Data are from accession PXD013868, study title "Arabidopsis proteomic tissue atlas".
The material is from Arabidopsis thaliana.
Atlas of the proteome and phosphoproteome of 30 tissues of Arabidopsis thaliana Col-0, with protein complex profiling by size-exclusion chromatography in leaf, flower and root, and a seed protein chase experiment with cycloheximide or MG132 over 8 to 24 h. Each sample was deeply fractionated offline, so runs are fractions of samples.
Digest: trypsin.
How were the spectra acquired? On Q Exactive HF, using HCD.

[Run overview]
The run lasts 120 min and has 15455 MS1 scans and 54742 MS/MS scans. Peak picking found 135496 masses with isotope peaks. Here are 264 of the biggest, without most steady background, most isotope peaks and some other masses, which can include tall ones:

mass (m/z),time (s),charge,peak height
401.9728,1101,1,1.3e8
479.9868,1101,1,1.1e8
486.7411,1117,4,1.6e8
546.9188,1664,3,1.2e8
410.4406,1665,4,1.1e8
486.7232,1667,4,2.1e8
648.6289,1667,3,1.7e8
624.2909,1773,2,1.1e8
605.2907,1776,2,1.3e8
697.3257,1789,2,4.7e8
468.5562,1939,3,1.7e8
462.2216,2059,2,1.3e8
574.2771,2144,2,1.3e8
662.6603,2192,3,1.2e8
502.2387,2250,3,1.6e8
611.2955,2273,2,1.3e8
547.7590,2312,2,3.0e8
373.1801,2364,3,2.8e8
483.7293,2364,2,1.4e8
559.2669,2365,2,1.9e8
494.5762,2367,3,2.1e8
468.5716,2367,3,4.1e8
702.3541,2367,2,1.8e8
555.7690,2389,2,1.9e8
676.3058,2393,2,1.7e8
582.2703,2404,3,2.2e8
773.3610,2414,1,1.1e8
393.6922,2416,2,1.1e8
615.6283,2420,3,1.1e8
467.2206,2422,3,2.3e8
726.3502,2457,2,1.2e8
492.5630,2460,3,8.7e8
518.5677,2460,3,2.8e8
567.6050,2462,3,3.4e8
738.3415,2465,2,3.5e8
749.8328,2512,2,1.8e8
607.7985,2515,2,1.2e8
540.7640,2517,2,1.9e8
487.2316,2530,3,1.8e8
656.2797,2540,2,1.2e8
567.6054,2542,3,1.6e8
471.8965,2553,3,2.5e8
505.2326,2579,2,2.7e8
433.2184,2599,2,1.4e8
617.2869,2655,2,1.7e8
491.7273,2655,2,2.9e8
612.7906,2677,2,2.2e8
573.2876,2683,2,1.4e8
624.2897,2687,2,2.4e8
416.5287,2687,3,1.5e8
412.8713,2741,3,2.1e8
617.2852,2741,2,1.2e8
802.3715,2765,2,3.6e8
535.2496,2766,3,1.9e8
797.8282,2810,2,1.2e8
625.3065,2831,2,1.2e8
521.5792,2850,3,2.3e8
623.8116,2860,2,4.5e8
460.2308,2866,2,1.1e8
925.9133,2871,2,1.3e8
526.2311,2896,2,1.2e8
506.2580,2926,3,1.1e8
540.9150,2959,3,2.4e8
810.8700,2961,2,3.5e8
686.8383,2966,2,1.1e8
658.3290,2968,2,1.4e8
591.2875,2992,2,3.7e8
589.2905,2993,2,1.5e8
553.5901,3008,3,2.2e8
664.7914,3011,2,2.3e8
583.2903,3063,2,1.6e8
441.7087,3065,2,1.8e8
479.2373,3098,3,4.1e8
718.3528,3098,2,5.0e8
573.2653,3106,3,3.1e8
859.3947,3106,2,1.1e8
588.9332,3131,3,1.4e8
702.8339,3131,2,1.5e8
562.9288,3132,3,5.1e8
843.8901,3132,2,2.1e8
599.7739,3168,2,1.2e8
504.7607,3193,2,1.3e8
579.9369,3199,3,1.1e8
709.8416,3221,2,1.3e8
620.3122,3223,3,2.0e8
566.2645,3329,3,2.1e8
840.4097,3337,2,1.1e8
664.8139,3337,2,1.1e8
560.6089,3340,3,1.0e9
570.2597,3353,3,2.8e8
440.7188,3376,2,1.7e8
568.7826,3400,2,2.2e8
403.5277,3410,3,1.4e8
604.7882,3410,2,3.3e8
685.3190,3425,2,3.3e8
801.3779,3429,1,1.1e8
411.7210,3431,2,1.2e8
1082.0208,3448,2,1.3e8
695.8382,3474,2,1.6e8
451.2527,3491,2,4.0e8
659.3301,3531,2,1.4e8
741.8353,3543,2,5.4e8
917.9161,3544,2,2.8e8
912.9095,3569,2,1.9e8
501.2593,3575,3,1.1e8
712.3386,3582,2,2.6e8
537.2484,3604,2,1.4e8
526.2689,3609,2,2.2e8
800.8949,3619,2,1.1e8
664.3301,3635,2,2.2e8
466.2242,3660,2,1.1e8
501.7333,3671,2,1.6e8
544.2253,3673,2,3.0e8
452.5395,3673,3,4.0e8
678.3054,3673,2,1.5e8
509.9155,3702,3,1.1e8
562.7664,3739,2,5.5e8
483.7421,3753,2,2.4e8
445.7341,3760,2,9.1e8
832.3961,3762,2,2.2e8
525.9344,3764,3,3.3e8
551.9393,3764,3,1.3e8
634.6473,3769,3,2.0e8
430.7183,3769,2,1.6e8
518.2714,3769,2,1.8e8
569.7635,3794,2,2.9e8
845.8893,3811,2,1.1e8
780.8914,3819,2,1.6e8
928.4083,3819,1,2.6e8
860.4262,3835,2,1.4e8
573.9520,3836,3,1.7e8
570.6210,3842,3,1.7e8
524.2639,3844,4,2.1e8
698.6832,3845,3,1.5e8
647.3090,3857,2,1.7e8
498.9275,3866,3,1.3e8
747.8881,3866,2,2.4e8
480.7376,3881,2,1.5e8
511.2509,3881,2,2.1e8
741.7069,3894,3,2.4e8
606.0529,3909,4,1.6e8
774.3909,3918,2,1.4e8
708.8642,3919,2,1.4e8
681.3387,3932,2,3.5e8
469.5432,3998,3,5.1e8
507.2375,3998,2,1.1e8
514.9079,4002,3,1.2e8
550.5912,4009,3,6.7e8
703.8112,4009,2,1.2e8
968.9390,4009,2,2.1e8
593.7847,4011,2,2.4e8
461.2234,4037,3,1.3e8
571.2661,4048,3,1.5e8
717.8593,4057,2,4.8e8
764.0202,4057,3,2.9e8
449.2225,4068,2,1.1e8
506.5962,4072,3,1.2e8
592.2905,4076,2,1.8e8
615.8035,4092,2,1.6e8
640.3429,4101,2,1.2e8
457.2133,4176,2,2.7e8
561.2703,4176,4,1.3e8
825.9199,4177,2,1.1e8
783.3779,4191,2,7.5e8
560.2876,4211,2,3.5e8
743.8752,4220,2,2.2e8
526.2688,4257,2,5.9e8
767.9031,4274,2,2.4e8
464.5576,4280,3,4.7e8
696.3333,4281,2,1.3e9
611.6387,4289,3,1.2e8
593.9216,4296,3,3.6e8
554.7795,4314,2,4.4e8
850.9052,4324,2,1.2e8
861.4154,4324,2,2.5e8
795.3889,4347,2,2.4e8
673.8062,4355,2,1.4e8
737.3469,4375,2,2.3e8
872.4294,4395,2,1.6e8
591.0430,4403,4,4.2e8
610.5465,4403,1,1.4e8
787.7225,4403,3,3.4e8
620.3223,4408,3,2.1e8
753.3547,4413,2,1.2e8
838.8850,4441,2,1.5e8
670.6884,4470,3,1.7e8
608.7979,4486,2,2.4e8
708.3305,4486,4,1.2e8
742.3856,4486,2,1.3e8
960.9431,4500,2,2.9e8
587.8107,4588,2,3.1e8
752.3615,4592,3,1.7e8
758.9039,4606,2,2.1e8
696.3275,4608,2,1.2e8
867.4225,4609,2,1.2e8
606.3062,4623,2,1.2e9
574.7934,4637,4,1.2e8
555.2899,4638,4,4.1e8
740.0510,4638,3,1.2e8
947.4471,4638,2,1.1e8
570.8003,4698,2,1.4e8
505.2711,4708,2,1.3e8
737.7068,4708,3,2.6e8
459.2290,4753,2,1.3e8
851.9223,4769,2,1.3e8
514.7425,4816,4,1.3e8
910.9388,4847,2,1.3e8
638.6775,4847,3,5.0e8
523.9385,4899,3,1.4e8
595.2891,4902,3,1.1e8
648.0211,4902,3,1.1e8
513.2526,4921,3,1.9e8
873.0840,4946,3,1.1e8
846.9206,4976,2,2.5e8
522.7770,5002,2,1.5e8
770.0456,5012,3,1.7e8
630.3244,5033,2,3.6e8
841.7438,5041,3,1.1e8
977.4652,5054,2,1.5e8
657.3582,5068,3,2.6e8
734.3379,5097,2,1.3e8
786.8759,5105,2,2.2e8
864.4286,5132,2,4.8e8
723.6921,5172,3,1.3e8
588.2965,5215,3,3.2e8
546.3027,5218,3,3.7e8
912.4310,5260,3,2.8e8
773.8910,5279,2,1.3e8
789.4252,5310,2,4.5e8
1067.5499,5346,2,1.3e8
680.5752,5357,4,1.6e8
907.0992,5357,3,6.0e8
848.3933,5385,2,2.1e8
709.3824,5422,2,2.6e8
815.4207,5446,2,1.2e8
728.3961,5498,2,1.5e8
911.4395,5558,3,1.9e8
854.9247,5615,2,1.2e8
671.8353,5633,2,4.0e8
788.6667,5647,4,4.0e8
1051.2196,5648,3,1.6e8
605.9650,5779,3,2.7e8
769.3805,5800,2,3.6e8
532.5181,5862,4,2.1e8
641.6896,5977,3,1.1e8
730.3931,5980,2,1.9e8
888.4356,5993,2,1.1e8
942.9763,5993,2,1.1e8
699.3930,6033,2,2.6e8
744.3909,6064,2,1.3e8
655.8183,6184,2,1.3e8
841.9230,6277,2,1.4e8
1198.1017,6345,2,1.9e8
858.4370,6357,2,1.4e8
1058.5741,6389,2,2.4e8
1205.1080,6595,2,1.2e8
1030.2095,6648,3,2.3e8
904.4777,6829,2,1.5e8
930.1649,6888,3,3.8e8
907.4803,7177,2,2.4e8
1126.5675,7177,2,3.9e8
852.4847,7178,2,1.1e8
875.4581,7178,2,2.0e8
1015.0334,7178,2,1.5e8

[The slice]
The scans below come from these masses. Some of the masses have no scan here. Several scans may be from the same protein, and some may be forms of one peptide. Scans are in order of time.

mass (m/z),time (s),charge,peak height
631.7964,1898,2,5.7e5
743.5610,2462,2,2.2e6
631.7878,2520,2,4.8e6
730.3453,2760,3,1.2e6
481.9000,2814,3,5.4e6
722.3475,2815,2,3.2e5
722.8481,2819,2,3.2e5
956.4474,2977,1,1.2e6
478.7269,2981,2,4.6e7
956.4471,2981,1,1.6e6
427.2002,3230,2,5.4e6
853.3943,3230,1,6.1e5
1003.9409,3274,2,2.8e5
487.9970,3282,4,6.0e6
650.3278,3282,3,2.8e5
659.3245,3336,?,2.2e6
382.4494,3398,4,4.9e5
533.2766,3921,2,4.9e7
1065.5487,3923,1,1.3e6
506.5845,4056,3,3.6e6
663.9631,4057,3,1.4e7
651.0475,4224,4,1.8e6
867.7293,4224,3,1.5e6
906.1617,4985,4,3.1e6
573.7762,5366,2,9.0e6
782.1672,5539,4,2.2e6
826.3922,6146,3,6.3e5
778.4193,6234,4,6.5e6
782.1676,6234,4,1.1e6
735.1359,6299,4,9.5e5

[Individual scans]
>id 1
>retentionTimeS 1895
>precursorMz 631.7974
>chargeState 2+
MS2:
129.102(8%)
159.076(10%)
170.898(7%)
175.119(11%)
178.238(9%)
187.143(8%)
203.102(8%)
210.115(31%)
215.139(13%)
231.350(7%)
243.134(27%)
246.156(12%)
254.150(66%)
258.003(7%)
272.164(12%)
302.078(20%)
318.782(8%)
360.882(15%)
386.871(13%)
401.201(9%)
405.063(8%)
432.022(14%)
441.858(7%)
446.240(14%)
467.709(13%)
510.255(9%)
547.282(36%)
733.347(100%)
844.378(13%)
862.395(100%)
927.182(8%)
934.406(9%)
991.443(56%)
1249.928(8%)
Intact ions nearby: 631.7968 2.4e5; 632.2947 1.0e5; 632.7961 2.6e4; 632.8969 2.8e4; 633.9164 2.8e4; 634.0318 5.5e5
Annotated peaks: 159.076 (b2); 175.119 (y1); 187.143 (int(TL-CO)); 215.139 (int(TL)); 243.134 (int(LE)); 246.156 (y2); 254.150 (b3-H2O); 272.164 (b3); 401.201 (b4); 446.240 (y4); 547.282 (y5); 733.347 (y7); 844.378 (y8-H2O); 862.395 (y8); 991.443 (y9)
Assignment: GTLEEGETAEAR (prob. 0.99)
From: hypothetical protein (AT9943_LOCUS5784, A0A7G2E9P9)

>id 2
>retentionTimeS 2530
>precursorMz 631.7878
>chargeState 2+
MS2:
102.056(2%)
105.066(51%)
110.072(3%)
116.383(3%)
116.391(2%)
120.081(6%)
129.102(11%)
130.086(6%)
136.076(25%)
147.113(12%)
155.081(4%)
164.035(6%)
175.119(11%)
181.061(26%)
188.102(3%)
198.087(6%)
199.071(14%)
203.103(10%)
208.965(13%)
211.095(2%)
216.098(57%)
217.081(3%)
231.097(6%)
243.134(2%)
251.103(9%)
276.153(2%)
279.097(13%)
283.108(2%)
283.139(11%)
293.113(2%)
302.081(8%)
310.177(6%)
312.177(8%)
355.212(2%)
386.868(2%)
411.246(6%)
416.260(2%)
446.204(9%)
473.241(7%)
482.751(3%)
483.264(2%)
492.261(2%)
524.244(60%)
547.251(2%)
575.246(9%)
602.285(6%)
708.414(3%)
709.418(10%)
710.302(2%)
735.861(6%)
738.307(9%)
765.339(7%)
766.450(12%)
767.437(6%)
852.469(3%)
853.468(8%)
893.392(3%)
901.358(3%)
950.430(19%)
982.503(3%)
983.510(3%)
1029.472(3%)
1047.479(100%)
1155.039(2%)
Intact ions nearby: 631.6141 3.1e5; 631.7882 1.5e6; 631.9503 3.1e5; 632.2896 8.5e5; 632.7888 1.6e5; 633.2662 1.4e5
Annotated peaks: 102.056 (imm(E)); 129.102 (y1-H2O); 130.086 (y1-NH3); 136.076 (imm(Y)); 147.113 (y1); 155.081 (int(PG)); 188.102 (a2); 198.087 (b2-H2O); 199.071 (b2-NH3); 216.098 (b2); 283.139 (int(QPG)); 293.113 (int(YE)); 310.177 (y2); 446.204 (int(PGQY)); 473.241 (y3); 524.244 (y8^2+); 575.246 (int(PGQYE)); 602.285 (y4); 738.307 (int(PGQYEY)); 765.339 (y5); 950.430 (y7); 1029.472 (y8-H2O); 1047.479 (y8)
Assignment: SQPGQYEYYK (prob. 0.99)
From: RING-type E3 ubiquitin transferase (AXX17_At3g56530, A0A178VL83)

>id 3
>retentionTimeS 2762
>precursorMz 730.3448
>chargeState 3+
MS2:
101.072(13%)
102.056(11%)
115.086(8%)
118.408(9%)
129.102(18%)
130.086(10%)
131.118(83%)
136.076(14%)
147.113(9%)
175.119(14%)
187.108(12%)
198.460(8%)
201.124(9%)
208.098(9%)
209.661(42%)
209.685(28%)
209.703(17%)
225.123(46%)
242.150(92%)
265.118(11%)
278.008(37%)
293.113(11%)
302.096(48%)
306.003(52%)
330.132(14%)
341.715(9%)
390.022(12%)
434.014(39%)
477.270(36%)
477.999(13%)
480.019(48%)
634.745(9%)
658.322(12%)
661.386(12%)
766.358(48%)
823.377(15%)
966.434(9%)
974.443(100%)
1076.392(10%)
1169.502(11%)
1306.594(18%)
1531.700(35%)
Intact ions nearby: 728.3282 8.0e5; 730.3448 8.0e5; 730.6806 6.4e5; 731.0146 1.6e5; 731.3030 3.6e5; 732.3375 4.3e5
Annotated peaks: 101.072 (imm(Q)); 102.056 (imm(E)); 129.102 (y1-H2O); 130.086 (y1-NH3); 147.113 (y1); 187.108 (y3-NH3^2+); 201.124 (int(IS)); 225.123 (b2-NH3); 242.150 (b2); 330.132 (int(EEA)); 477.270 (y4); 658.322 (b6); 661.386 (y6); 766.358 (y13^2+); 823.377 (y14^2+); 974.443 (y17^2+); 1306.594 (y11); 1531.700 (y13)
Assignment: LQSSQNPQEEEEEAISKDK (prob. 0.90)
From: RING-type E3 ubiquitin transferase (AXX17_At3g56530, A0A178VL83)

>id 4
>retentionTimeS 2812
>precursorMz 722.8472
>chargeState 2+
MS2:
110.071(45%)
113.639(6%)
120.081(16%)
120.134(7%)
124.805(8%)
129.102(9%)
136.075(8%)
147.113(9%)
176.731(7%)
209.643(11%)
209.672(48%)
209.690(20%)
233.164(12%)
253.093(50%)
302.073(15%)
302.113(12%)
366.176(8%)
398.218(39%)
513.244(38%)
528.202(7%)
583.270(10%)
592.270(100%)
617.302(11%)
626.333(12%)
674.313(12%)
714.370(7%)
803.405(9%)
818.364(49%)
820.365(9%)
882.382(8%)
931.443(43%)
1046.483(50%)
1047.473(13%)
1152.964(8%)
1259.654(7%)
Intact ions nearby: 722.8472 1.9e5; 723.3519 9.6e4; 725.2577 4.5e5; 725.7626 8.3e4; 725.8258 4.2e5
Annotated peaks: 110.071 (imm(H)); 120.081 (imm(F)); 233.164 (a2); 253.093 (int(HD)); 366.176 (int(LHD)); 398.218 (b3); 513.244 (b4); 583.270 (y11-H2O^2+); 592.270 (y11^2+); 626.333 (b5); 674.313 (y6); 818.364 (y8); 931.443 (y9); 1046.483 (y10)
Assignment: FLHDLGSGPSEER picked at isotope +1 (prob. 0.90)
From: Haloacid dehalogenase-like hydrolase (HAD) superfamily protein (AXX17_At4g37960, A0A178V5K6)

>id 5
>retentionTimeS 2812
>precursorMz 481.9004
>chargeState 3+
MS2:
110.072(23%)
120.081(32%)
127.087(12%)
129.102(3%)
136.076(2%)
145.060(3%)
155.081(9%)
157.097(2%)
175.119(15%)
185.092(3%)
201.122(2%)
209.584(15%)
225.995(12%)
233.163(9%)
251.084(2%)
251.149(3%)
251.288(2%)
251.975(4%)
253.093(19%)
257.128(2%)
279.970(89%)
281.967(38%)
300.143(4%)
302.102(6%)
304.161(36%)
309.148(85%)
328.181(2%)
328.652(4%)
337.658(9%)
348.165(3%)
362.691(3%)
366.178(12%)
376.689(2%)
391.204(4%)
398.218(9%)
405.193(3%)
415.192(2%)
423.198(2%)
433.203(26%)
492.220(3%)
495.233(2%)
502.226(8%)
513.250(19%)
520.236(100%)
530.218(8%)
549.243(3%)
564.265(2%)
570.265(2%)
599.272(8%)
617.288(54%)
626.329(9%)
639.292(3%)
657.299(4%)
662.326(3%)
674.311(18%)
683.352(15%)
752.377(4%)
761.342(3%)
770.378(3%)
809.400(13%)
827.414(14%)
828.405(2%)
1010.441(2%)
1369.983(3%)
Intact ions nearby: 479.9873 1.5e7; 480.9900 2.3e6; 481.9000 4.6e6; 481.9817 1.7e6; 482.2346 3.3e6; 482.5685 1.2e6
Annotated peaks: 110.072 (imm(H)); 120.081 (imm(F)); 127.087 (int(GP-CO)); 145.060 (int(GS)); 155.081 (int(GP)); 157.097 (int(PS-CO)); 175.119 (y1); 185.092 (int(PS)); 233.163 (a2); 251.149 (int(LH)); 253.093 (int(HD)); 257.128 (b4^2+); 300.143 (y5-H2O^2+); 304.161 (y2); 309.148 (y5^2+); 328.652 (y6-H2O^2+); 337.658 (y6^2+); 366.178 (int(LHD)); 376.689 (b7-H2O^2+); 398.218 (b3); 415.192 (y3-H2O); 423.198 (int(HDLG)); 433.203 (y3); 495.233 (b4-H2O); 502.226 (y4-H2O); 513.250 (b4); 520.236 (y4); 599.272 (y5-H2O); 617.288 (y5); 626.329 (b5); 674.311 (y6); 683.352 (b6); 752.377 (b7-H2O); 761.342 (y7); 770.378 (b7); 809.400 (b8-H2O)
Assignment: FLHDLGSGPSEER (prob. 0.99)
From: Haloacid dehalogenase-like hydrolase (HAD) superfamily protein (AXX17_At4g37960, A0A178V5K6)

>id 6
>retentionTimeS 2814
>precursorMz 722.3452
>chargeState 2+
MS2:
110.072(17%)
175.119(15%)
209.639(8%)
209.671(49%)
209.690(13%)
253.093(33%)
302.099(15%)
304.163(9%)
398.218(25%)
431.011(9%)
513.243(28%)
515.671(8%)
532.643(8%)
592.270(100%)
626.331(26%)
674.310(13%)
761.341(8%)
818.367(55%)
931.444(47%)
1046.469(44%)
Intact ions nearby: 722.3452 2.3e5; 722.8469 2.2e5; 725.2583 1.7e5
The same neutral mass as scan 5, at another charge and at about the same time. Shared peaks include that scan's b3, b4, b5, y1, y2, y6 and y7.
Annotated peaks: 110.072 (imm(H)); 175.119 (y1); 253.093 (int(HD)); 304.163 (y2); 398.218 (b3); 513.243 (b4); 592.270 (y11^2+); 626.331 (b5); 674.310 (y6); 761.341 (y7); 818.367 (y8); 931.444 (y9); 1046.469 (y10)
Assignment: FLHDLGSGPSEER (prob. 0.99)
From: Haloacid dehalogenase-like hydrolase (HAD) superfamily protein (AXX17_At4g37960, A0A178V5K6)

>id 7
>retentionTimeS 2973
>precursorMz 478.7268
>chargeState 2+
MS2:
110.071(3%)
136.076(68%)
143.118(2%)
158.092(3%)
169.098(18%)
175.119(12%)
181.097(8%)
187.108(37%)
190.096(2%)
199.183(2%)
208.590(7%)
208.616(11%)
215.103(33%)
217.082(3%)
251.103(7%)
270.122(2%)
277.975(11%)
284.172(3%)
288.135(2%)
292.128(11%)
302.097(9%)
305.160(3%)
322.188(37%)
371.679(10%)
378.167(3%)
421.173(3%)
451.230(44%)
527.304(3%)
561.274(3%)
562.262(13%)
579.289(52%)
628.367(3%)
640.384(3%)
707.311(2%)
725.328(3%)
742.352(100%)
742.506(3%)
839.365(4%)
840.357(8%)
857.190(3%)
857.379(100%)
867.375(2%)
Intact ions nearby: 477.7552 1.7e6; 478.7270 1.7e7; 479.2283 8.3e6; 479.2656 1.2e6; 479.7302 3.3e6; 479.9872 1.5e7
Annotated peaks: 136.076 (imm(Y)); 158.092 (y1-NH3); 175.119 (y1); 187.108 (a2); 215.103 (b2); 292.128 (int(YQ)); 305.160 (y2-NH3); 322.188 (y2); 371.679 (y5^2+); 378.167 (b3); 421.173 (int(YQE)); 451.230 (y3); 561.274 (y4-H2O); 562.262 (y4-NH3); 579.289 (y4); 725.328 (y5-NH3); 742.352 (y5); 839.365 (y6-H2O); 840.357 (y6-NH3); 857.379 (y6)
Assignment: VDYQEFR (prob. 0.99)
From: hypothetical protein (AT9943_LOCUS22803, A0A7G2FI33) (or a close relative)

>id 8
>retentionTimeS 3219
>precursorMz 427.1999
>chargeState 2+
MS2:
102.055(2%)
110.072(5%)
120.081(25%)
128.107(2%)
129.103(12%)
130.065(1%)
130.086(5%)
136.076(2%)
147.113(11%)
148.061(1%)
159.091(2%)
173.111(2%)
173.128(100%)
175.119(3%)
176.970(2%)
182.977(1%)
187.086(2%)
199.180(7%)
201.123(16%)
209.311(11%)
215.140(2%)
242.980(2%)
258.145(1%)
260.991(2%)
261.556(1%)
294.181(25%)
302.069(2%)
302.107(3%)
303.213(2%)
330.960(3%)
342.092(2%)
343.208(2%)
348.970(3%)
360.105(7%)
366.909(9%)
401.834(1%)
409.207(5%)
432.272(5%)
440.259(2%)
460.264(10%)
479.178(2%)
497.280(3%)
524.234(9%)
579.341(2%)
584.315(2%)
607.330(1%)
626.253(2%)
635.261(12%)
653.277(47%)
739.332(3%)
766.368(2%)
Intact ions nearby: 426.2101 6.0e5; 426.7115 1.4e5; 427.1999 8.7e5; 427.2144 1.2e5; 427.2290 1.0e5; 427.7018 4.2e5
Annotated peaks: 102.055 (imm(E)); 120.081 (imm(F)); 129.103 (y1-H2O); 130.086 (y1-NH3); 147.113 (y1); 173.128 (a2); 201.123 (b2); 294.181 (y2); 342.092 (int(EDD-H2O)); 360.105 (int(EDD)); 409.207 (y3); 524.234 (y4); 635.261 (y5-H2O); 653.277 (y5); 766.368 (y6)
Assignment: SLEDDFK (prob. 0.99)
From: MLO-like protein 9 (MLO9, Q94KB4) (or a close relative)

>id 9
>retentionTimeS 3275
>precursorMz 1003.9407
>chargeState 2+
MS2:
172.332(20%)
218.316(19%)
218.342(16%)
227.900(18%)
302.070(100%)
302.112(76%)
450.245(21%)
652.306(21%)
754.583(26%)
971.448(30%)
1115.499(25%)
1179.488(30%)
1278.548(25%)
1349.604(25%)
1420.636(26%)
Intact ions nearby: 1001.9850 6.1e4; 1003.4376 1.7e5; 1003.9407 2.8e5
Annotated peaks: 450.245 (y4); 652.306 (y6); 971.448 (p-CH4SO^2+); 1179.488 (y10); 1278.548 (y11); 1349.604 (y12); 1420.636 (y13)
Assignment: TGTYYAAVM[Oxidation]ENHSDFAGR picked at isotope +1 (prob. 0.90)
From: Probable histone-arginine methyltransferase 1.3 (PRMT13, Q84W92)

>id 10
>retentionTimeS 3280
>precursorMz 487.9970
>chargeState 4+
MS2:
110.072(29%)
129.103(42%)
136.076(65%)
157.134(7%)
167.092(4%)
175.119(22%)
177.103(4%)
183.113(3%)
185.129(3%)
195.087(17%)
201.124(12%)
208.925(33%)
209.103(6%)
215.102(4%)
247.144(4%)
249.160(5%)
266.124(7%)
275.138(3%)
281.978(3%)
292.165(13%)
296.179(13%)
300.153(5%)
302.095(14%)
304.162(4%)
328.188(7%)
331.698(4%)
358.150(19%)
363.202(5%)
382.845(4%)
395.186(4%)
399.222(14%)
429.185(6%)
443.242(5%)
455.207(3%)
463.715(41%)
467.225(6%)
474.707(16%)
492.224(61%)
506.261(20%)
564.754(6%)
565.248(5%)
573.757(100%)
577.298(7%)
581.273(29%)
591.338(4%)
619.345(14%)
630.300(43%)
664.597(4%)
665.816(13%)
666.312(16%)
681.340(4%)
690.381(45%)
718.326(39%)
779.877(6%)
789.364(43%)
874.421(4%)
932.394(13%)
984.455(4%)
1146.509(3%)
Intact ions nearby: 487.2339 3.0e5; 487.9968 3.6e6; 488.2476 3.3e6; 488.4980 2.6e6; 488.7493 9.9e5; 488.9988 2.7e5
Annotated peaks: 110.072 (imm(H)); 136.076 (imm(Y)); 157.134 (int(IA-CO)); 167.092 (int(GH-CO)); 175.119 (y1); 185.129 (int(IA)); 195.087 (int(GH)); 209.103 (int(HA)); 215.102 (int(VD)); 266.124 (int(GHA)); 275.138 (b2-NH3); 292.165 (b2); 300.153 (int(DIA)); 304.162 (y2); 328.188 (int(VDI)); 358.150 (int(YGH)); 382.845 (y9^3+); 395.186 (y6^2+); 399.222 (int(VDIA)); 455.207 (y7-NH3^2+); 463.715 (y7^2+); 467.225 (y3); 492.224 (y8^2+); 506.261 (b4); 564.754 (y9-H2O^2+); 565.248 (y9-NH3^2+); 573.757 (y9^2+); 581.273 (y4); 619.345 (b5); 630.300 (y10^2+); 665.816 (y11^2+); 666.312 (y11^2+ isotope); 690.381 (b6); 718.326 (y5); 779.877 (y13^2+); 789.364 (y6); 1146.509 (y9)
Assignment: YKVDIAIYGHAHNYER (prob. 0.99)
From: Probable inactive purple acid phosphatase 1 (PAP1, Q9LMX4)

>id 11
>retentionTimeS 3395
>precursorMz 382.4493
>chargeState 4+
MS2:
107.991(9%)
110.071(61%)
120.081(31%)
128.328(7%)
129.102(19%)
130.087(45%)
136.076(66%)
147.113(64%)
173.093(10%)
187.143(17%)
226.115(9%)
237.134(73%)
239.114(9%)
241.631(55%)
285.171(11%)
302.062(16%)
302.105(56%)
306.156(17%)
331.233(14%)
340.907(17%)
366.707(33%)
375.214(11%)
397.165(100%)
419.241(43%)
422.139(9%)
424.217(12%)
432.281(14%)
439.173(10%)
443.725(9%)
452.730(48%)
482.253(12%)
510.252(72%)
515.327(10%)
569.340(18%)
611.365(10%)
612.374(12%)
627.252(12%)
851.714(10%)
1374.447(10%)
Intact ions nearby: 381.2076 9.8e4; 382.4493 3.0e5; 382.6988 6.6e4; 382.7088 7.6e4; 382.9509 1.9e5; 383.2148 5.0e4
Annotated peaks: 110.071 (imm(H)); 129.102 (y1-H2O); 130.087 (y1-NH3); 136.076 (imm(Y)); 147.113 (y1); 173.093 (int(TA)); 237.134 (b2); 239.114 (int(HT)); 285.171 (y5^2+); 331.233 (y3); 366.707 (y6^2+); 397.165 (b3); 424.217 (y7^2+); 432.281 (y4); 443.725 (y8-H2O^2+); 452.730 (y8^2+); 482.253 (a4); 510.252 (b4); 569.340 (y5)
Assignment: VHC[Carbamidomethyl]LLGDYHTALK (prob. 0.99)
From: Eukaryotic translation initiation factor 3 subunit L (Q8H152)

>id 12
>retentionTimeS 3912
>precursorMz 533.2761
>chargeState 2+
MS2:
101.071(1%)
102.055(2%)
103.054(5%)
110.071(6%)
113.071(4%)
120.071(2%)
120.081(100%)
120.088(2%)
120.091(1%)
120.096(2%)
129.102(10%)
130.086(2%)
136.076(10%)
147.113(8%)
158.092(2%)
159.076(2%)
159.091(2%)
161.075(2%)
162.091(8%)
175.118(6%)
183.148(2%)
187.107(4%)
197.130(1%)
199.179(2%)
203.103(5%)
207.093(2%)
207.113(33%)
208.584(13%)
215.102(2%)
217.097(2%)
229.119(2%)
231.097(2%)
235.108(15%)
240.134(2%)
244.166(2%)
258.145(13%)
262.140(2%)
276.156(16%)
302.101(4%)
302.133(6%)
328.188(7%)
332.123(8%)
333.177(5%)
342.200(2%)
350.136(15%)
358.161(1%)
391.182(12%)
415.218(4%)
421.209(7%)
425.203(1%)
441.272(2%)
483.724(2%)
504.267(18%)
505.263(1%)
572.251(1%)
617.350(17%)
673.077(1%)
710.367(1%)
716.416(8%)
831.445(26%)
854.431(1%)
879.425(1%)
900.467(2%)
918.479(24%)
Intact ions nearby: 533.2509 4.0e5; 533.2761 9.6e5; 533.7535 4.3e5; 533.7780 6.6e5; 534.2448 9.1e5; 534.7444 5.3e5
Annotated peaks: 102.055 (imm(E)); 120.081 (imm(F)); 129.102 (y1-H2O); 130.086 (y1-NH3); 147.113 (y1); 187.107 (int(DV-CO)); 207.113 (a2); 215.102 (int(DV)); 217.097 (b2-H2O); 229.119 (int(LD)); 235.108 (b2); 258.145 (y2-H2O); 276.156 (y2); 302.133 (int(SDV)); 328.188 (int(DVI)); 332.123 (b3-H2O); 342.200 (int(ILD)); 350.136 (b3); 358.161 (int(LDE)); 391.182 (y3); 415.218 (int(SDVI)); 441.272 (int(DVIL)); 504.267 (y4); 617.350 (y5); 716.416 (y6); 831.445 (y7); 900.467 (y8-H2O); 918.479 (y8)
Assignment: FSDVILDEK (prob. 0.99)
From: 1-(5-phosphoribosyl)-5-[(5-phosphoribosylamino)methylideneamino] imidazole-4-carboxamide isomerase HISN3, chloroplastic (HISN3, O82782)

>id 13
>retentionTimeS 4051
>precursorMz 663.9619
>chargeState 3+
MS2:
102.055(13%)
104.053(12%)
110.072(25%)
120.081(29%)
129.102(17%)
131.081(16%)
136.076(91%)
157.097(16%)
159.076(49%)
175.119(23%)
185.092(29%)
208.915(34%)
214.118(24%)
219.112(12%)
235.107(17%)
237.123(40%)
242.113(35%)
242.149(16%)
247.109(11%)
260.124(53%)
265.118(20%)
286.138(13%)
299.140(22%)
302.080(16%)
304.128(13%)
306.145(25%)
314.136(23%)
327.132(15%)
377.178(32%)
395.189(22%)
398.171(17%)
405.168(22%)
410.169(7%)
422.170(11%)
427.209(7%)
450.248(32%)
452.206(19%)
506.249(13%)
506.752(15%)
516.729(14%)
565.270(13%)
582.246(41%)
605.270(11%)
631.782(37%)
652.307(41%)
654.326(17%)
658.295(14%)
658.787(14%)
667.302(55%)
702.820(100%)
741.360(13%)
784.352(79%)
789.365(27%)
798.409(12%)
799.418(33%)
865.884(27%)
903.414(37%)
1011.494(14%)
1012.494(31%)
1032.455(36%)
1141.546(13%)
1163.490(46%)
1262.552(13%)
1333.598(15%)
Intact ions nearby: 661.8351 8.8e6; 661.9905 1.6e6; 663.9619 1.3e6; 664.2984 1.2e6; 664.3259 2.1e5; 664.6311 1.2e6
Annotated peaks: 102.055 (imm(E)); 104.053 (imm(M)); 110.072 (imm(H)); 120.081 (imm(F)); 131.081 (a2); 136.076 (imm(Y)); 159.076 (b2); 175.119 (y1); 219.112 (int(FA)); 235.107 (int(YA)); 237.123 (int(TY-CO)); 242.113 (b3-H2O); 242.149 (int(AAV)); 247.109 (int(TY-H2O)); 260.124 (b3); 265.118 (int(TY)); 299.140 (int(YY-CO)); 306.145 (int(YAA)); 327.132 (int(YY)); 395.189 (y7^2+); 398.171 (int(YYA)); 450.248 (y4); 452.206 (y8^2+); 516.729 (y9^2+); 565.270 (y5); 582.246 (y10^2+); 631.782 (y11^2+); 652.307 (y6); 658.295 (p-NH3^3+); 658.787 (y12-NH3^2+); 667.302 (y12^2+); 702.820 (y13^2+); 784.352 (y14^2+); 789.365 (y7); 865.884 (y15^2+); 903.414 (y8); 1032.455 (y9); 1163.490 (y10); 1262.552 (y11); 1333.598 (y12)
Assignment: TGTYYAAVMENHSDFAGR (prob. 0.99)
From: Probable histone-arginine methyltransferase 1.3 (PRMT13, Q84W92)

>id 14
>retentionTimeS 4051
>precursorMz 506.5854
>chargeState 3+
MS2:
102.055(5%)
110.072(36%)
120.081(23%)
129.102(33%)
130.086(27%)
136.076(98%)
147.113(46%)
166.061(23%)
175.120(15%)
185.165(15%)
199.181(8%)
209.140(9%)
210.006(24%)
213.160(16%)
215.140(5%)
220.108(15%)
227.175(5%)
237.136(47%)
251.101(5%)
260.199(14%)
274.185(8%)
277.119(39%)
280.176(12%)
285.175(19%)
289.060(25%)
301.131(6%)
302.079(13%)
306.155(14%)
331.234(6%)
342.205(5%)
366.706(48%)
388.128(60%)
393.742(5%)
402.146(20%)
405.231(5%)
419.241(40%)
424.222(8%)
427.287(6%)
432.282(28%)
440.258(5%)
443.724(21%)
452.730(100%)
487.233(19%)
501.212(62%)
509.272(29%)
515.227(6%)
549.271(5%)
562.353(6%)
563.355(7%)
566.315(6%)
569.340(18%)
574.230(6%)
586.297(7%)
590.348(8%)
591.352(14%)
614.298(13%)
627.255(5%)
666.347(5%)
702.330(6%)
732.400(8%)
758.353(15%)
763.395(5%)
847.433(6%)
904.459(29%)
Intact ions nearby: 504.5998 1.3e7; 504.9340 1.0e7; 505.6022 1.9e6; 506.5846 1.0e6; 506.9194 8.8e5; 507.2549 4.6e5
Relative to scan 11, the neutral mass is about 9.03 Da lighter. Shared peaks include that scan's y1, y3, y4, y5, y5^2+, y6^2+, y7^2+ and y8^2+. Shifted by that mass: that scan's b3 to 388.128, b4 to 501.212.
Annotated peaks: 110.072 (imm(H)); 129.102 (y1-H2O); 130.086 (y1-NH3); 136.076 (imm(Y)); 147.113 (y1); 199.181 (int(LL-CO)); 209.140 (a2); 227.175 (int(LL)); 237.136 (b2); 260.199 (y2); 285.175 (y5^2+); 289.060 (int(HC[Trioxidation])); 301.131 (int(YH)); 331.234 (y3); 366.706 (y6^2+); 388.128 (b3); 402.146 (int(HC[Trioxidation]L)); 424.222 (y7^2+); 432.282 (y4); 443.724 (y8-H2O^2+); 452.730 (y8^2+); 501.212 (b4); 509.272 (y9^2+); 515.227 (int(HC[Trioxidation]LL)); 569.340 (y5); 614.298 (b5); 732.400 (y6); 847.433 (y7); 904.459 (y8)
Assignment: VHC[Trioxidation]LLGDYHTALK (prob. 0.90)
From: Eukaryotic translation initiation factor 3 subunit L (Q8H152)

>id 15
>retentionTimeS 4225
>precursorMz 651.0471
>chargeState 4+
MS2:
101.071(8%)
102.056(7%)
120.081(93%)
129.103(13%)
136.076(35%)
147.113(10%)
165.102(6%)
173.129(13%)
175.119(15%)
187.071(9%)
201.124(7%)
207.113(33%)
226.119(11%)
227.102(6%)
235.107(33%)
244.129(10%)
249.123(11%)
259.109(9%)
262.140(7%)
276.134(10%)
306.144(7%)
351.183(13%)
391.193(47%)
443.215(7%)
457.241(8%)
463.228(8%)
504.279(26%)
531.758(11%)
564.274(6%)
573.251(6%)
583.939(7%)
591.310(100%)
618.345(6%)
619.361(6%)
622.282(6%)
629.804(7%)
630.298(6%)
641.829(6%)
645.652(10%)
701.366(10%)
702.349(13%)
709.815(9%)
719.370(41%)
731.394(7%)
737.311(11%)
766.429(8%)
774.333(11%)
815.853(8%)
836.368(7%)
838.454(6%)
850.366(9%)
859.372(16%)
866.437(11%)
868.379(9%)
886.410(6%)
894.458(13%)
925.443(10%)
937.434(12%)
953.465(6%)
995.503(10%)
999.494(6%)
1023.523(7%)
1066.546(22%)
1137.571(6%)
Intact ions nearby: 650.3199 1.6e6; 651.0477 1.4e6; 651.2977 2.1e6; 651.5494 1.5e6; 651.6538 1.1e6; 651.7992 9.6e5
Annotated peaks: 101.071 (imm(Q)); 102.056 (imm(E)); 120.081 (imm(F)); 136.076 (imm(Y)); 173.129 (int(SI-CO)); 175.119 (y1); 201.124 (int(SI)); 207.113 (int(SF-CO)); 226.119 (b2-H2O); 227.102 (b2-NH3); 235.107 (int(SF)); 244.129 (b2); 276.134 (int(FQ)); 351.183 (y6-H2O^2+); 391.193 (y3); 457.241 (b4); 504.279 (y4); 564.274 (b9^2+); 591.310 (y5); 629.804 (b10^2+); 701.366 (y6-H2O); 702.349 (y6-NH3); 709.815 (b11^2+); 719.370 (y6); 774.333 (b12^2+); 815.853 (b13-H2O^2+); 859.372 (b14-H2O^2+); 866.437 (y7); 868.379 (b14^2+); 953.465 (y8); 999.494 (b8)
Assignment: DKNVYEIHQMC[Carbamidomethyl]ETSFQSISER (prob. 0.98)
From: Eukaryotic translation initiation factor 3 subunit L (Q8H152)

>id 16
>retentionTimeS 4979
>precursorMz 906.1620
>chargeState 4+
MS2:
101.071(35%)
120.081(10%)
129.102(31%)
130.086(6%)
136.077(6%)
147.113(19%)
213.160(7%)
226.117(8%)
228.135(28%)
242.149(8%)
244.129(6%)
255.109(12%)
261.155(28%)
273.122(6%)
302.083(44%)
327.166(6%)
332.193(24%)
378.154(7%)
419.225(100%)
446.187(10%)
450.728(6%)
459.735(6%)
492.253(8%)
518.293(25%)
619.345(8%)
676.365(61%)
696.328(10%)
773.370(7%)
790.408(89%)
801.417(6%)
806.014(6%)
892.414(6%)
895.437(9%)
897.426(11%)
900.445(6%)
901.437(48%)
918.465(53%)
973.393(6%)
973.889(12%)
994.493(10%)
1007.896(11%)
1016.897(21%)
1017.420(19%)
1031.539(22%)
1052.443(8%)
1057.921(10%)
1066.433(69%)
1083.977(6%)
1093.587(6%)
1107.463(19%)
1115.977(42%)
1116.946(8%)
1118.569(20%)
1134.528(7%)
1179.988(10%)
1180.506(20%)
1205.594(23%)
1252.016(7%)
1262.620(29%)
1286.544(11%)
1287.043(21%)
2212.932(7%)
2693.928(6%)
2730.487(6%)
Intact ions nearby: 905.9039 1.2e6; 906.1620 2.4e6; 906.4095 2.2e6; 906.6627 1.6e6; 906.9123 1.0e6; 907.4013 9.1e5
Annotated peaks: 101.071 (imm(Q)); 120.081 (imm(F)); 129.102 (y1-H2O); 130.086 (y1-NH3); 147.113 (y1); 228.135 (int(VQ)); 242.149 (int(LQ)); 244.129 (y2-NH3); 255.109 (int(QGS-H2O)); 261.155 (y2); 273.122 (int(QGS)); 332.193 (y3); 419.225 (y4); 446.187 (b4); 450.728 (y9-H2O^2+); 459.735 (y9^2+); 518.293 (y5); 619.345 (y6); 676.365 (y7); 773.370 (y8-NH3); 790.408 (y8); 806.014 (b20^3+); 900.445 (y9-H2O); 901.437 (y9-NH3); 918.465 (y9); 973.393 (b15^2+); 973.889 (b15^2+ isotope); 1007.896 (b16-H2O^2+); 1016.897 (b16^2+); 1031.539 (y10); 1057.921 (b17-NH3^2+); 1066.433 (b17^2+); 1107.463 (b18-NH3^2+); 1115.977 (b18^2+); 1118.569 (y11); 1179.988 (b19^2+); 1205.594 (y12); 1252.016 (b21^2+); 1262.620 (y13); 1286.544 (b22-H2O^2+); 1287.043 (b22-NH3^2+); 2212.932 (b18-H2O)
Assignment: DSKDFC[Carbamidomethyl]ESFEEWRNDSVVQGSSLQNGTVSANK picked at isotope +1 (prob. 0.98)
From: Probable histone-arginine methyltransferase 1.3 (PRMT13, Q84W92)

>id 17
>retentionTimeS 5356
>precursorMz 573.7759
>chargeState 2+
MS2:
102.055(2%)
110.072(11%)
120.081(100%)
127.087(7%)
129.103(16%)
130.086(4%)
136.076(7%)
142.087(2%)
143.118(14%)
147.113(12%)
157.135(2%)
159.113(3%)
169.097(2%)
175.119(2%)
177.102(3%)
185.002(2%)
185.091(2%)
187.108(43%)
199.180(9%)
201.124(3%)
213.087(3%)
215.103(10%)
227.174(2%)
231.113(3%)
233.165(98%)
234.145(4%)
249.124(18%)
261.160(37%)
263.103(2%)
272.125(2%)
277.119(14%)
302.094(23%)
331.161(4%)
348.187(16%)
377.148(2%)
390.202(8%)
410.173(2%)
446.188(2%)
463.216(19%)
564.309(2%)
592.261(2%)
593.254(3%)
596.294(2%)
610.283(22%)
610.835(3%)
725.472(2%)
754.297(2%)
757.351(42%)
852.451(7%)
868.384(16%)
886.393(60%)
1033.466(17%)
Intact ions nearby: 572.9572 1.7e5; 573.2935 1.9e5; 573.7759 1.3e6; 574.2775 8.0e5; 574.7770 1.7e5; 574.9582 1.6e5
Annotated peaks: 102.055 (imm(E)); 120.081 (imm(F)); 129.103 (y1-H2O); 130.086 (y1-NH3); 147.113 (y1); 233.165 (a2); 234.145 (y2); 249.124 (int(FE-CO)); 261.160 (b2); 263.103 (int(FD)); 277.119 (int(FE)); 331.161 (y3-NH3); 348.187 (y3); 377.148 (int(FDN)); 390.202 (b3); 410.173 (int(FFD)); 446.188 (y4-NH3); 463.216 (y4); 593.254 (y5-NH3); 610.283 (y5); 757.351 (y6); 868.384 (y7-H2O); 886.393 (y7); 1033.466 (y8)
Assignment: LFEFFDNSK (prob. 0.99)
From: hypothetical protein (AT9943_LOCUS22803, A0A7G2FI33)

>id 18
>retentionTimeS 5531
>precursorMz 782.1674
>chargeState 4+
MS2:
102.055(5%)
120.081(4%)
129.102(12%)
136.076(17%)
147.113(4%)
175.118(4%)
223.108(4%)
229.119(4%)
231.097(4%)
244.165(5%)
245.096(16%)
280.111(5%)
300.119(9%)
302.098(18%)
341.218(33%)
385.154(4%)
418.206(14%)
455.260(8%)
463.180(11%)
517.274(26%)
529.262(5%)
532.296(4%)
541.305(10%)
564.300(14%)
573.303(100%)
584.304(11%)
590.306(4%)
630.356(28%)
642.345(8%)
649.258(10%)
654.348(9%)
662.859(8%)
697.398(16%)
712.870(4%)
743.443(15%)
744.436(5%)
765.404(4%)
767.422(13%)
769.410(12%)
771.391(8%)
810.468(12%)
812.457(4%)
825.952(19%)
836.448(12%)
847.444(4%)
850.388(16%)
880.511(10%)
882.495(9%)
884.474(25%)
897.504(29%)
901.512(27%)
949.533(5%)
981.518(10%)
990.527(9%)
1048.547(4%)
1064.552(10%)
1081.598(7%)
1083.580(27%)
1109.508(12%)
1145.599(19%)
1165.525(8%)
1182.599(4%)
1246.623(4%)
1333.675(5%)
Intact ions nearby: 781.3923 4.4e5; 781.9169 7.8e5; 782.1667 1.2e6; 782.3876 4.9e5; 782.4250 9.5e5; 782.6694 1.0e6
Annotated peaks: 102.055 (imm(E)); 175.118 (y1); 229.119 (int(VE)); 245.096 (int(PM[Oxidation])); 418.206 (y3); 517.274 (y4); 529.262 (b5); 541.305 (y10-CH4SO^2+); 564.300 (y10-H2O^2+); 573.303 (y10^2+); 630.356 (y5); 642.345 (b6); 654.348 (int(PEKADI)); 712.870 (b13^2+); 743.443 (y6); 769.410 (b14^2+); 771.391 (b7); 825.952 (b15^2+); 882.495 (b16^2+); 884.474 (b8); 901.512 (y8); 981.518 (b9); 990.527 (b18^2+); 1048.547 (y9); 1081.598 (y10-CH4SO); 1145.599 (y10); 1182.599 (b22-H2O^2+)
Assignment: GKVEDIELPEKADILISEPM[Oxidation]GTLLVNER picked at isotope +1 (prob. 0.99)
From: Probable histone-arginine methyltransferase 1.3 (PRMT13, Q84W92)

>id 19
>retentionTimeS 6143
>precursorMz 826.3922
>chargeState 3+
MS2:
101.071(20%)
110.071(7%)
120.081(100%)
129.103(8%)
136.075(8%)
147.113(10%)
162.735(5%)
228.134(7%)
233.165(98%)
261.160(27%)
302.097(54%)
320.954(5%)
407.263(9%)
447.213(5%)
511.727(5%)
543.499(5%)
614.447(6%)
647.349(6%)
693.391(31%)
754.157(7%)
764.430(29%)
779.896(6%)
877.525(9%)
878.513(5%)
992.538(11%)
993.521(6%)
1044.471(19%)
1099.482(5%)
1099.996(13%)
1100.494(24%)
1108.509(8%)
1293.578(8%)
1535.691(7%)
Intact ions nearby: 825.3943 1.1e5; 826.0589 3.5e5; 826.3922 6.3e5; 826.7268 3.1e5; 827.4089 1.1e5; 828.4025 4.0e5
Annotated peaks: 101.071 (imm(Q)); 110.071 (imm(H)); 120.081 (imm(F)); 129.103 (y1-H2O); 147.113 (y1); 233.165 (a2); 261.160 (b2); 407.263 (y3); 693.391 (y6); 764.430 (y7); 992.538 (y9); 1044.471 (y18^2+); 1099.996 (y19-NH3^2+); 1100.494 (y19-NH3^2+ isotope); 1108.509 (y19^2+)
Assignment: FLQSDSTHC[Carbamidomethyl]FNFDLASAQLFK picked at isotope +1 (prob. 0.90)
From: Probable histone-arginine methyltransferase 1.3 (PRMT13, Q84W92)

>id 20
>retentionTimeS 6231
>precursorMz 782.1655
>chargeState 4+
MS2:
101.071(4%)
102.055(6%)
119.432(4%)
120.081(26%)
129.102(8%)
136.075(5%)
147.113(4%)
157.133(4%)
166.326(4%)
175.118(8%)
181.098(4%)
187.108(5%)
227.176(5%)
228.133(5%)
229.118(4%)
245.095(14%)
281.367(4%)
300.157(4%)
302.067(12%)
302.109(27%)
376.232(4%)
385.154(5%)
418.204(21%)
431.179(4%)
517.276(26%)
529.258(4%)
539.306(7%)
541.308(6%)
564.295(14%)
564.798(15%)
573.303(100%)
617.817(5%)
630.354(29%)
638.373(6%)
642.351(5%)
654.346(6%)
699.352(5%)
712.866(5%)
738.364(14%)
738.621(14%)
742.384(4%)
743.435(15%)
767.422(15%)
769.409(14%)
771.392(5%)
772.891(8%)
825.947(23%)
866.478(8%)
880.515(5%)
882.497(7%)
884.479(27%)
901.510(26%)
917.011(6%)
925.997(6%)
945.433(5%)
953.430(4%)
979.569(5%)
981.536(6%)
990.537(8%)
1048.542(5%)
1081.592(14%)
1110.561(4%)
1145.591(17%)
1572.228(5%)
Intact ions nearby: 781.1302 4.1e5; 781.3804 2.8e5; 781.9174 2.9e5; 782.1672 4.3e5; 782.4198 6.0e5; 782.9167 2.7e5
Annotated peaks: 102.055 (imm(E)); 175.118 (y1); 227.176 (int(IL)); 229.118 (int(VE)); 245.095 (int(PM[Oxidation])); 300.157 (int(ADI)); 418.204 (y3); 517.276 (y4); 529.258 (b5); 564.295 (y10-H2O^2+); 564.798 (y10-NH3^2+); 573.303 (y10^2+); 630.354 (y5); 642.351 (b6); 654.346 (int(PEKADI)); 712.866 (b13^2+); 743.435 (y6); 769.409 (b14^2+); 771.392 (b7); 825.947 (b15^2+); 866.478 (b8-H2O); 882.497 (b16^2+); 884.479 (b8); 901.510 (y8); 917.011 (b17-H2O^2+); 925.997 (b17^2+); 981.536 (b9); 990.537 (b18^2+); 1048.542 (y9); 1081.592 (y10-CH4SO); 1110.561 (b10); 1145.591 (y10)
Assignment: GKVEDIELPEKADILISEPM[Oxidation]GTLLVNER picked at isotope +1 (prob. 0.99)
From: Probable histone-arginine methyltransferase 1.3 (PRMT13, Q84W92)

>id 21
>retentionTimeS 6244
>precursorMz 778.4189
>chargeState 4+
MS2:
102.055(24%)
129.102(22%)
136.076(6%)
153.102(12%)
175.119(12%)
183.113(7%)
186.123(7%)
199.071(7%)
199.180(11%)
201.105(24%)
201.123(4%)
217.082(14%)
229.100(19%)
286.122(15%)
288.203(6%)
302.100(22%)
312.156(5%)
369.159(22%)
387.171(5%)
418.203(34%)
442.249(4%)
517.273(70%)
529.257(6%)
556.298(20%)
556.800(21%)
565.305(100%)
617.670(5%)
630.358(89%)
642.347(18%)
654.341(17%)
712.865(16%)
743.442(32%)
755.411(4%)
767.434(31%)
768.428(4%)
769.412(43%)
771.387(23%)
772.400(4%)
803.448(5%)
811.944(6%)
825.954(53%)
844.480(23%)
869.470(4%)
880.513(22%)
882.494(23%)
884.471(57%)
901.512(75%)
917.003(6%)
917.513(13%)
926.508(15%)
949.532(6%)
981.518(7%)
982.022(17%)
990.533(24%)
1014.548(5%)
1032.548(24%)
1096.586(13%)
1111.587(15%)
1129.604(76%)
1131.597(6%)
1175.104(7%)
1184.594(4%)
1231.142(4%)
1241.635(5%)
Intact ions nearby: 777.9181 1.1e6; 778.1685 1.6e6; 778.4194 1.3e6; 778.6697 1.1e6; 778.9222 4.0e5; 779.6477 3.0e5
Annotated peaks: 102.055 (imm(E)); 175.119 (y1); 183.113 (int(IS-H2O)); 186.123 (b2); 199.071 (int(SE-H2O)); 201.105 (int(PM-CO)); 201.123 (int(IS)); 217.082 (int(SE)); 229.100 (int(PM)); 286.122 (int(PMG)); 387.171 (int(PMGT)); 418.203 (y3); 442.249 (y8-H2O^2+); 517.273 (y4); 529.257 (b5); 556.298 (y10-H2O^2+); 556.800 (y10-H2O^2+ isotope); 565.305 (y10^2+); 617.670 (b17^3+); 630.358 (y5); 642.347 (b6); 654.341 (int(PEKADI)); 712.865 (b13^2+); 743.442 (y6); 769.412 (b14^2+); 771.387 (b7); 825.954 (b15^2+); 844.480 (y7); 882.494 (b16^2+); 884.471 (b8); 901.512 (y8); 917.003 (b17-H2O^2+); 981.518 (b9); 982.022 (b18-NH3^2+); 990.533 (b18^2+); 1014.548 (y9-H2O); 1032.548 (y9); 1111.587 (y10-H2O); 1129.604 (y10); 1175.104 (b22-NH3^2+); 1231.142 (b23-H2O^2+)
Assignment: GKVEDIELPEKADILISEPMGTLLVNER picked at isotope +2 (prob. 0.99)
From: Probable histone-arginine methyltransferase 1.3 (PRMT13, Q84W92)

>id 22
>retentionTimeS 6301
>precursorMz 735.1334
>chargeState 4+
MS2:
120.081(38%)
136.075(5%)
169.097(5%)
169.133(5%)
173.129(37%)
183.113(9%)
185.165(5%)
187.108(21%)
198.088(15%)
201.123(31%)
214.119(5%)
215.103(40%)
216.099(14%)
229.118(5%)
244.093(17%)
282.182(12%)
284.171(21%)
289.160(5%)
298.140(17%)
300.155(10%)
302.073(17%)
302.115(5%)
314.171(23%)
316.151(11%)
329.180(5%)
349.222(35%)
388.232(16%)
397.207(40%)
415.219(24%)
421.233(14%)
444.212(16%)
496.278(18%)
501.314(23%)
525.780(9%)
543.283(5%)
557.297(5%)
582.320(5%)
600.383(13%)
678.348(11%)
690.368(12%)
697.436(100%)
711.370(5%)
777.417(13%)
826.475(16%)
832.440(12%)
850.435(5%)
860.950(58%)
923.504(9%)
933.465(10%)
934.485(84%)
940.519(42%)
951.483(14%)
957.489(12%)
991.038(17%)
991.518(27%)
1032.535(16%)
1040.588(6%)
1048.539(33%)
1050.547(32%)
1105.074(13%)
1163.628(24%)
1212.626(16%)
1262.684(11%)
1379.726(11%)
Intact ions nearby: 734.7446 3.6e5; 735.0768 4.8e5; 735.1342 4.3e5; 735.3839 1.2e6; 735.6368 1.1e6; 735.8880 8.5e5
Annotated peaks: 120.081 (imm(F)); 136.075 (imm(Y)); 173.129 (int(VT-CO)); 183.113 (int(VT-H2O)); 187.108 (a2); 198.088 (int(GSA-H2O)); 201.123 (int(VT)); 215.103 (b2); 216.099 (int(GSA)); 229.118 (int(LD)); 284.171 (y2); 298.140 (int(DVT-H2O)); 300.155 (int(ALD)); 314.171 (b3); 316.151 (int(DVT)); 329.180 (int(GSAL)); 397.207 (b4-H2O); 415.219 (b4); 421.233 (y3); 496.278 (b5-H2O); 678.348 (y5); 690.368 (y11^2+); 711.370 (b8-H2O); 777.417 (y6); 832.440 (y14^2+); 860.950 (y15^2+); 934.485 (y16^2+); 957.489 (b10); 991.518 (y8); 1048.539 (y18^2+); 1105.074 (y19^2+); 1212.626 (y22^2+); 1379.726 (y11)
Assignment: VDVTVGSALDIFGGNLPYKDVVAWHHK (prob. 0.99)
From: 1-(5-phosphoribosyl)-5-[(5-phosphoribosylamino)methylideneamino] imidazole-4-carboxamide isomerase HISN3, chloroplastic (HISN3, O82782)
Likely interfering peptide: ELLDHLETVLVNEPVIVNR (3+, m/z 734.74): 289.160 (y2); 388.232 (y3); 501.314 (y4); 600.383 (y5); 697.436 (y6); 826.475 (y7); 850.435 (b7); 940.519 (y8); 951.483 (b8); 1050.547 (b9); 1163.628 (b10)

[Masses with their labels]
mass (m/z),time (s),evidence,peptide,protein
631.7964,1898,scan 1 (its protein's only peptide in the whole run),GTLEEGETAEAR,hypothetical protein (A0A7G2E9P9) (rests on one peptide)
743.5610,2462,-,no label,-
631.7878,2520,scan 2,SQPGQYEYYK,RING-type E3 ubiquitin transferase (A0A178VL83)
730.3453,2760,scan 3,LQSSQNPQEEEEEAISKDK,RING-type E3 ubiquitin transferase (A0A178VL83)
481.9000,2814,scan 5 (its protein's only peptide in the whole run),FLHDLGSGPSEER,Haloacid dehalogenase-like hydrolase (HAD) superfamily protein (A0A178V5K6) (rests on one peptide)
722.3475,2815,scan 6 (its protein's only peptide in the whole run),FLHDLGSGPSEER,Haloacid dehalogenase-like hydrolase (HAD) superfamily protein (A0A178V5K6) (rests on one peptide)
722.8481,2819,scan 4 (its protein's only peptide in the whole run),FLHDLGSGPSEER picked at isotope +1,Haloacid dehalogenase-like hydrolase (HAD) superfamily protein (A0A178V5K6) (rests on one peptide)
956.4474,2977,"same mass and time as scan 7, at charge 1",VDYQEFR,hypothetical protein (A0A7G2FI33) (or a close relative)
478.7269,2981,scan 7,VDYQEFR,hypothetical protein (A0A7G2FI33) (or a close relative)
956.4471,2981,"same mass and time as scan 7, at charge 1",VDYQEFR,hypothetical protein (A0A7G2FI33) (or a close relative)
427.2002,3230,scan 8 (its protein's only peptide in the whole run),SLEDDFK,MLO9 (or a close relative) (rests on one peptide)
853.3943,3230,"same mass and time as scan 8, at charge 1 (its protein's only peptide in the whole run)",SLEDDFK,MLO9 (or a close relative) (rests on one peptide)
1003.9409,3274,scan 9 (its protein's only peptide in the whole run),TGTYYAAVM[Oxidation]ENHSDFAGR picked at isotope +1,PRMT13 (rests on one peptide)
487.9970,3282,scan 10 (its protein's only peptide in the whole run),YKVDIAIYGHAHNYER,PAP1 (rests on one peptide)
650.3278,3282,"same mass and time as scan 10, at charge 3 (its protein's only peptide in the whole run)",YKVDIAIYGHAHNYER,PAP1 (rests on one peptide)
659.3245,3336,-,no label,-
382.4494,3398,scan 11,VHC[Carbamidomethyl]LLGDYHTALK,Eukaryotic translation initiation factor 3 subunit L (Q8H152)
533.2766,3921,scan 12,FSDVILDEK,HISN3
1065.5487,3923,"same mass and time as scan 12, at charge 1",FSDVILDEK,HISN3
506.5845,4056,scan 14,VHC[Trioxidation]LLGDYHTALK,Eukaryotic translation initiation factor 3 subunit L (Q8H152)
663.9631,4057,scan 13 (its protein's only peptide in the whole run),TGTYYAAVMENHSDFAGR,PRMT13 (rests on one peptide)
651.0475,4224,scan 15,DKNVYEIHQMC[Carbamidomethyl]ETSFQSISER,Eukaryotic translation initiation factor 3 subunit L (Q8H152)
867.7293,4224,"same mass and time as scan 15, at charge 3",DKNVYEIHQMC[Carbamidomethyl]ETSFQSISER,Eukaryotic translation initiation factor 3 subunit L (Q8H152)
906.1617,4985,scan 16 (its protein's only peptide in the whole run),DSKDFC[Carbamidomethyl]ESFEEWRNDSVVQGSSLQNGTVSANK picked at isotope +1,PRMT13 (rests on one peptide)
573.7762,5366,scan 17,LFEFFDNSK,hypothetical protein (A0A7G2FI33)
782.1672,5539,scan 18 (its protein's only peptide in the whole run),GKVEDIELPEKADILISEPM[Oxidation]GTLLVNER picked at isotope +1,PRMT13 (rests on one peptide)
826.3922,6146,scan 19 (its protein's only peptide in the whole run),FLQSDSTHC[Carbamidomethyl]FNFDLASAQLFK picked at isotope +1,PRMT13 (rests on one peptide)
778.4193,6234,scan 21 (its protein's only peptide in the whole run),GKVEDIELPEKADILISEPMGTLLVNER picked at isotope +2,PRMT13 (rests on one peptide)
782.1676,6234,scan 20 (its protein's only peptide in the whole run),GKVEDIELPEKADILISEPM[Oxidation]GTLLVNER picked at isotope +1,PRMT13 (rests on one peptide)
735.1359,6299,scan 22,VDVTVGSALDIFGGNLPYKDVVAWHHK,HISN3

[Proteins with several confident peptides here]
- Scans 2 and 3: 2 peptides of RING-type E3 ubiquitin transferase (AXX17_At3g56530, A0A178VL83). These scans cover residues 230-239 and 705-723 of its 812 residues.
- Scans 7 and 17: 2 peptides of hypothetical protein (AT9943_LOCUS22803, A0A7G2FI33). These scans cover residues 40-48 and 88-94 of its 1424 residues. 1 of the peptides could also come from a close relative.
- Scans 9, 13, 16, 18, 19, 20 and 21: 4 peptides of Probable histone-arginine methyltransferase 1.3 (PRMT13, Q84W92). These scans cover residues 48-68, 102-133, 168-185 and 240-267 of its 535 residues.
- Scans 11, 14 and 15: 2 peptides of Eukaryotic translation initiation factor 3 subunit L (Q8H152). These scans cover residues 40-60 and 233-245 of its 514 residues.
- Scans 12 and 22: 2 peptides of 1-(5-phosphoribosyl)-5-[(5-phosphoribosylamino)methylideneamino] imidazole-4-carboxamide isomerase HISN3, chloroplastic (HISN3, O82782). These scans cover residues 200-208 and 273-299 of its 304 residues.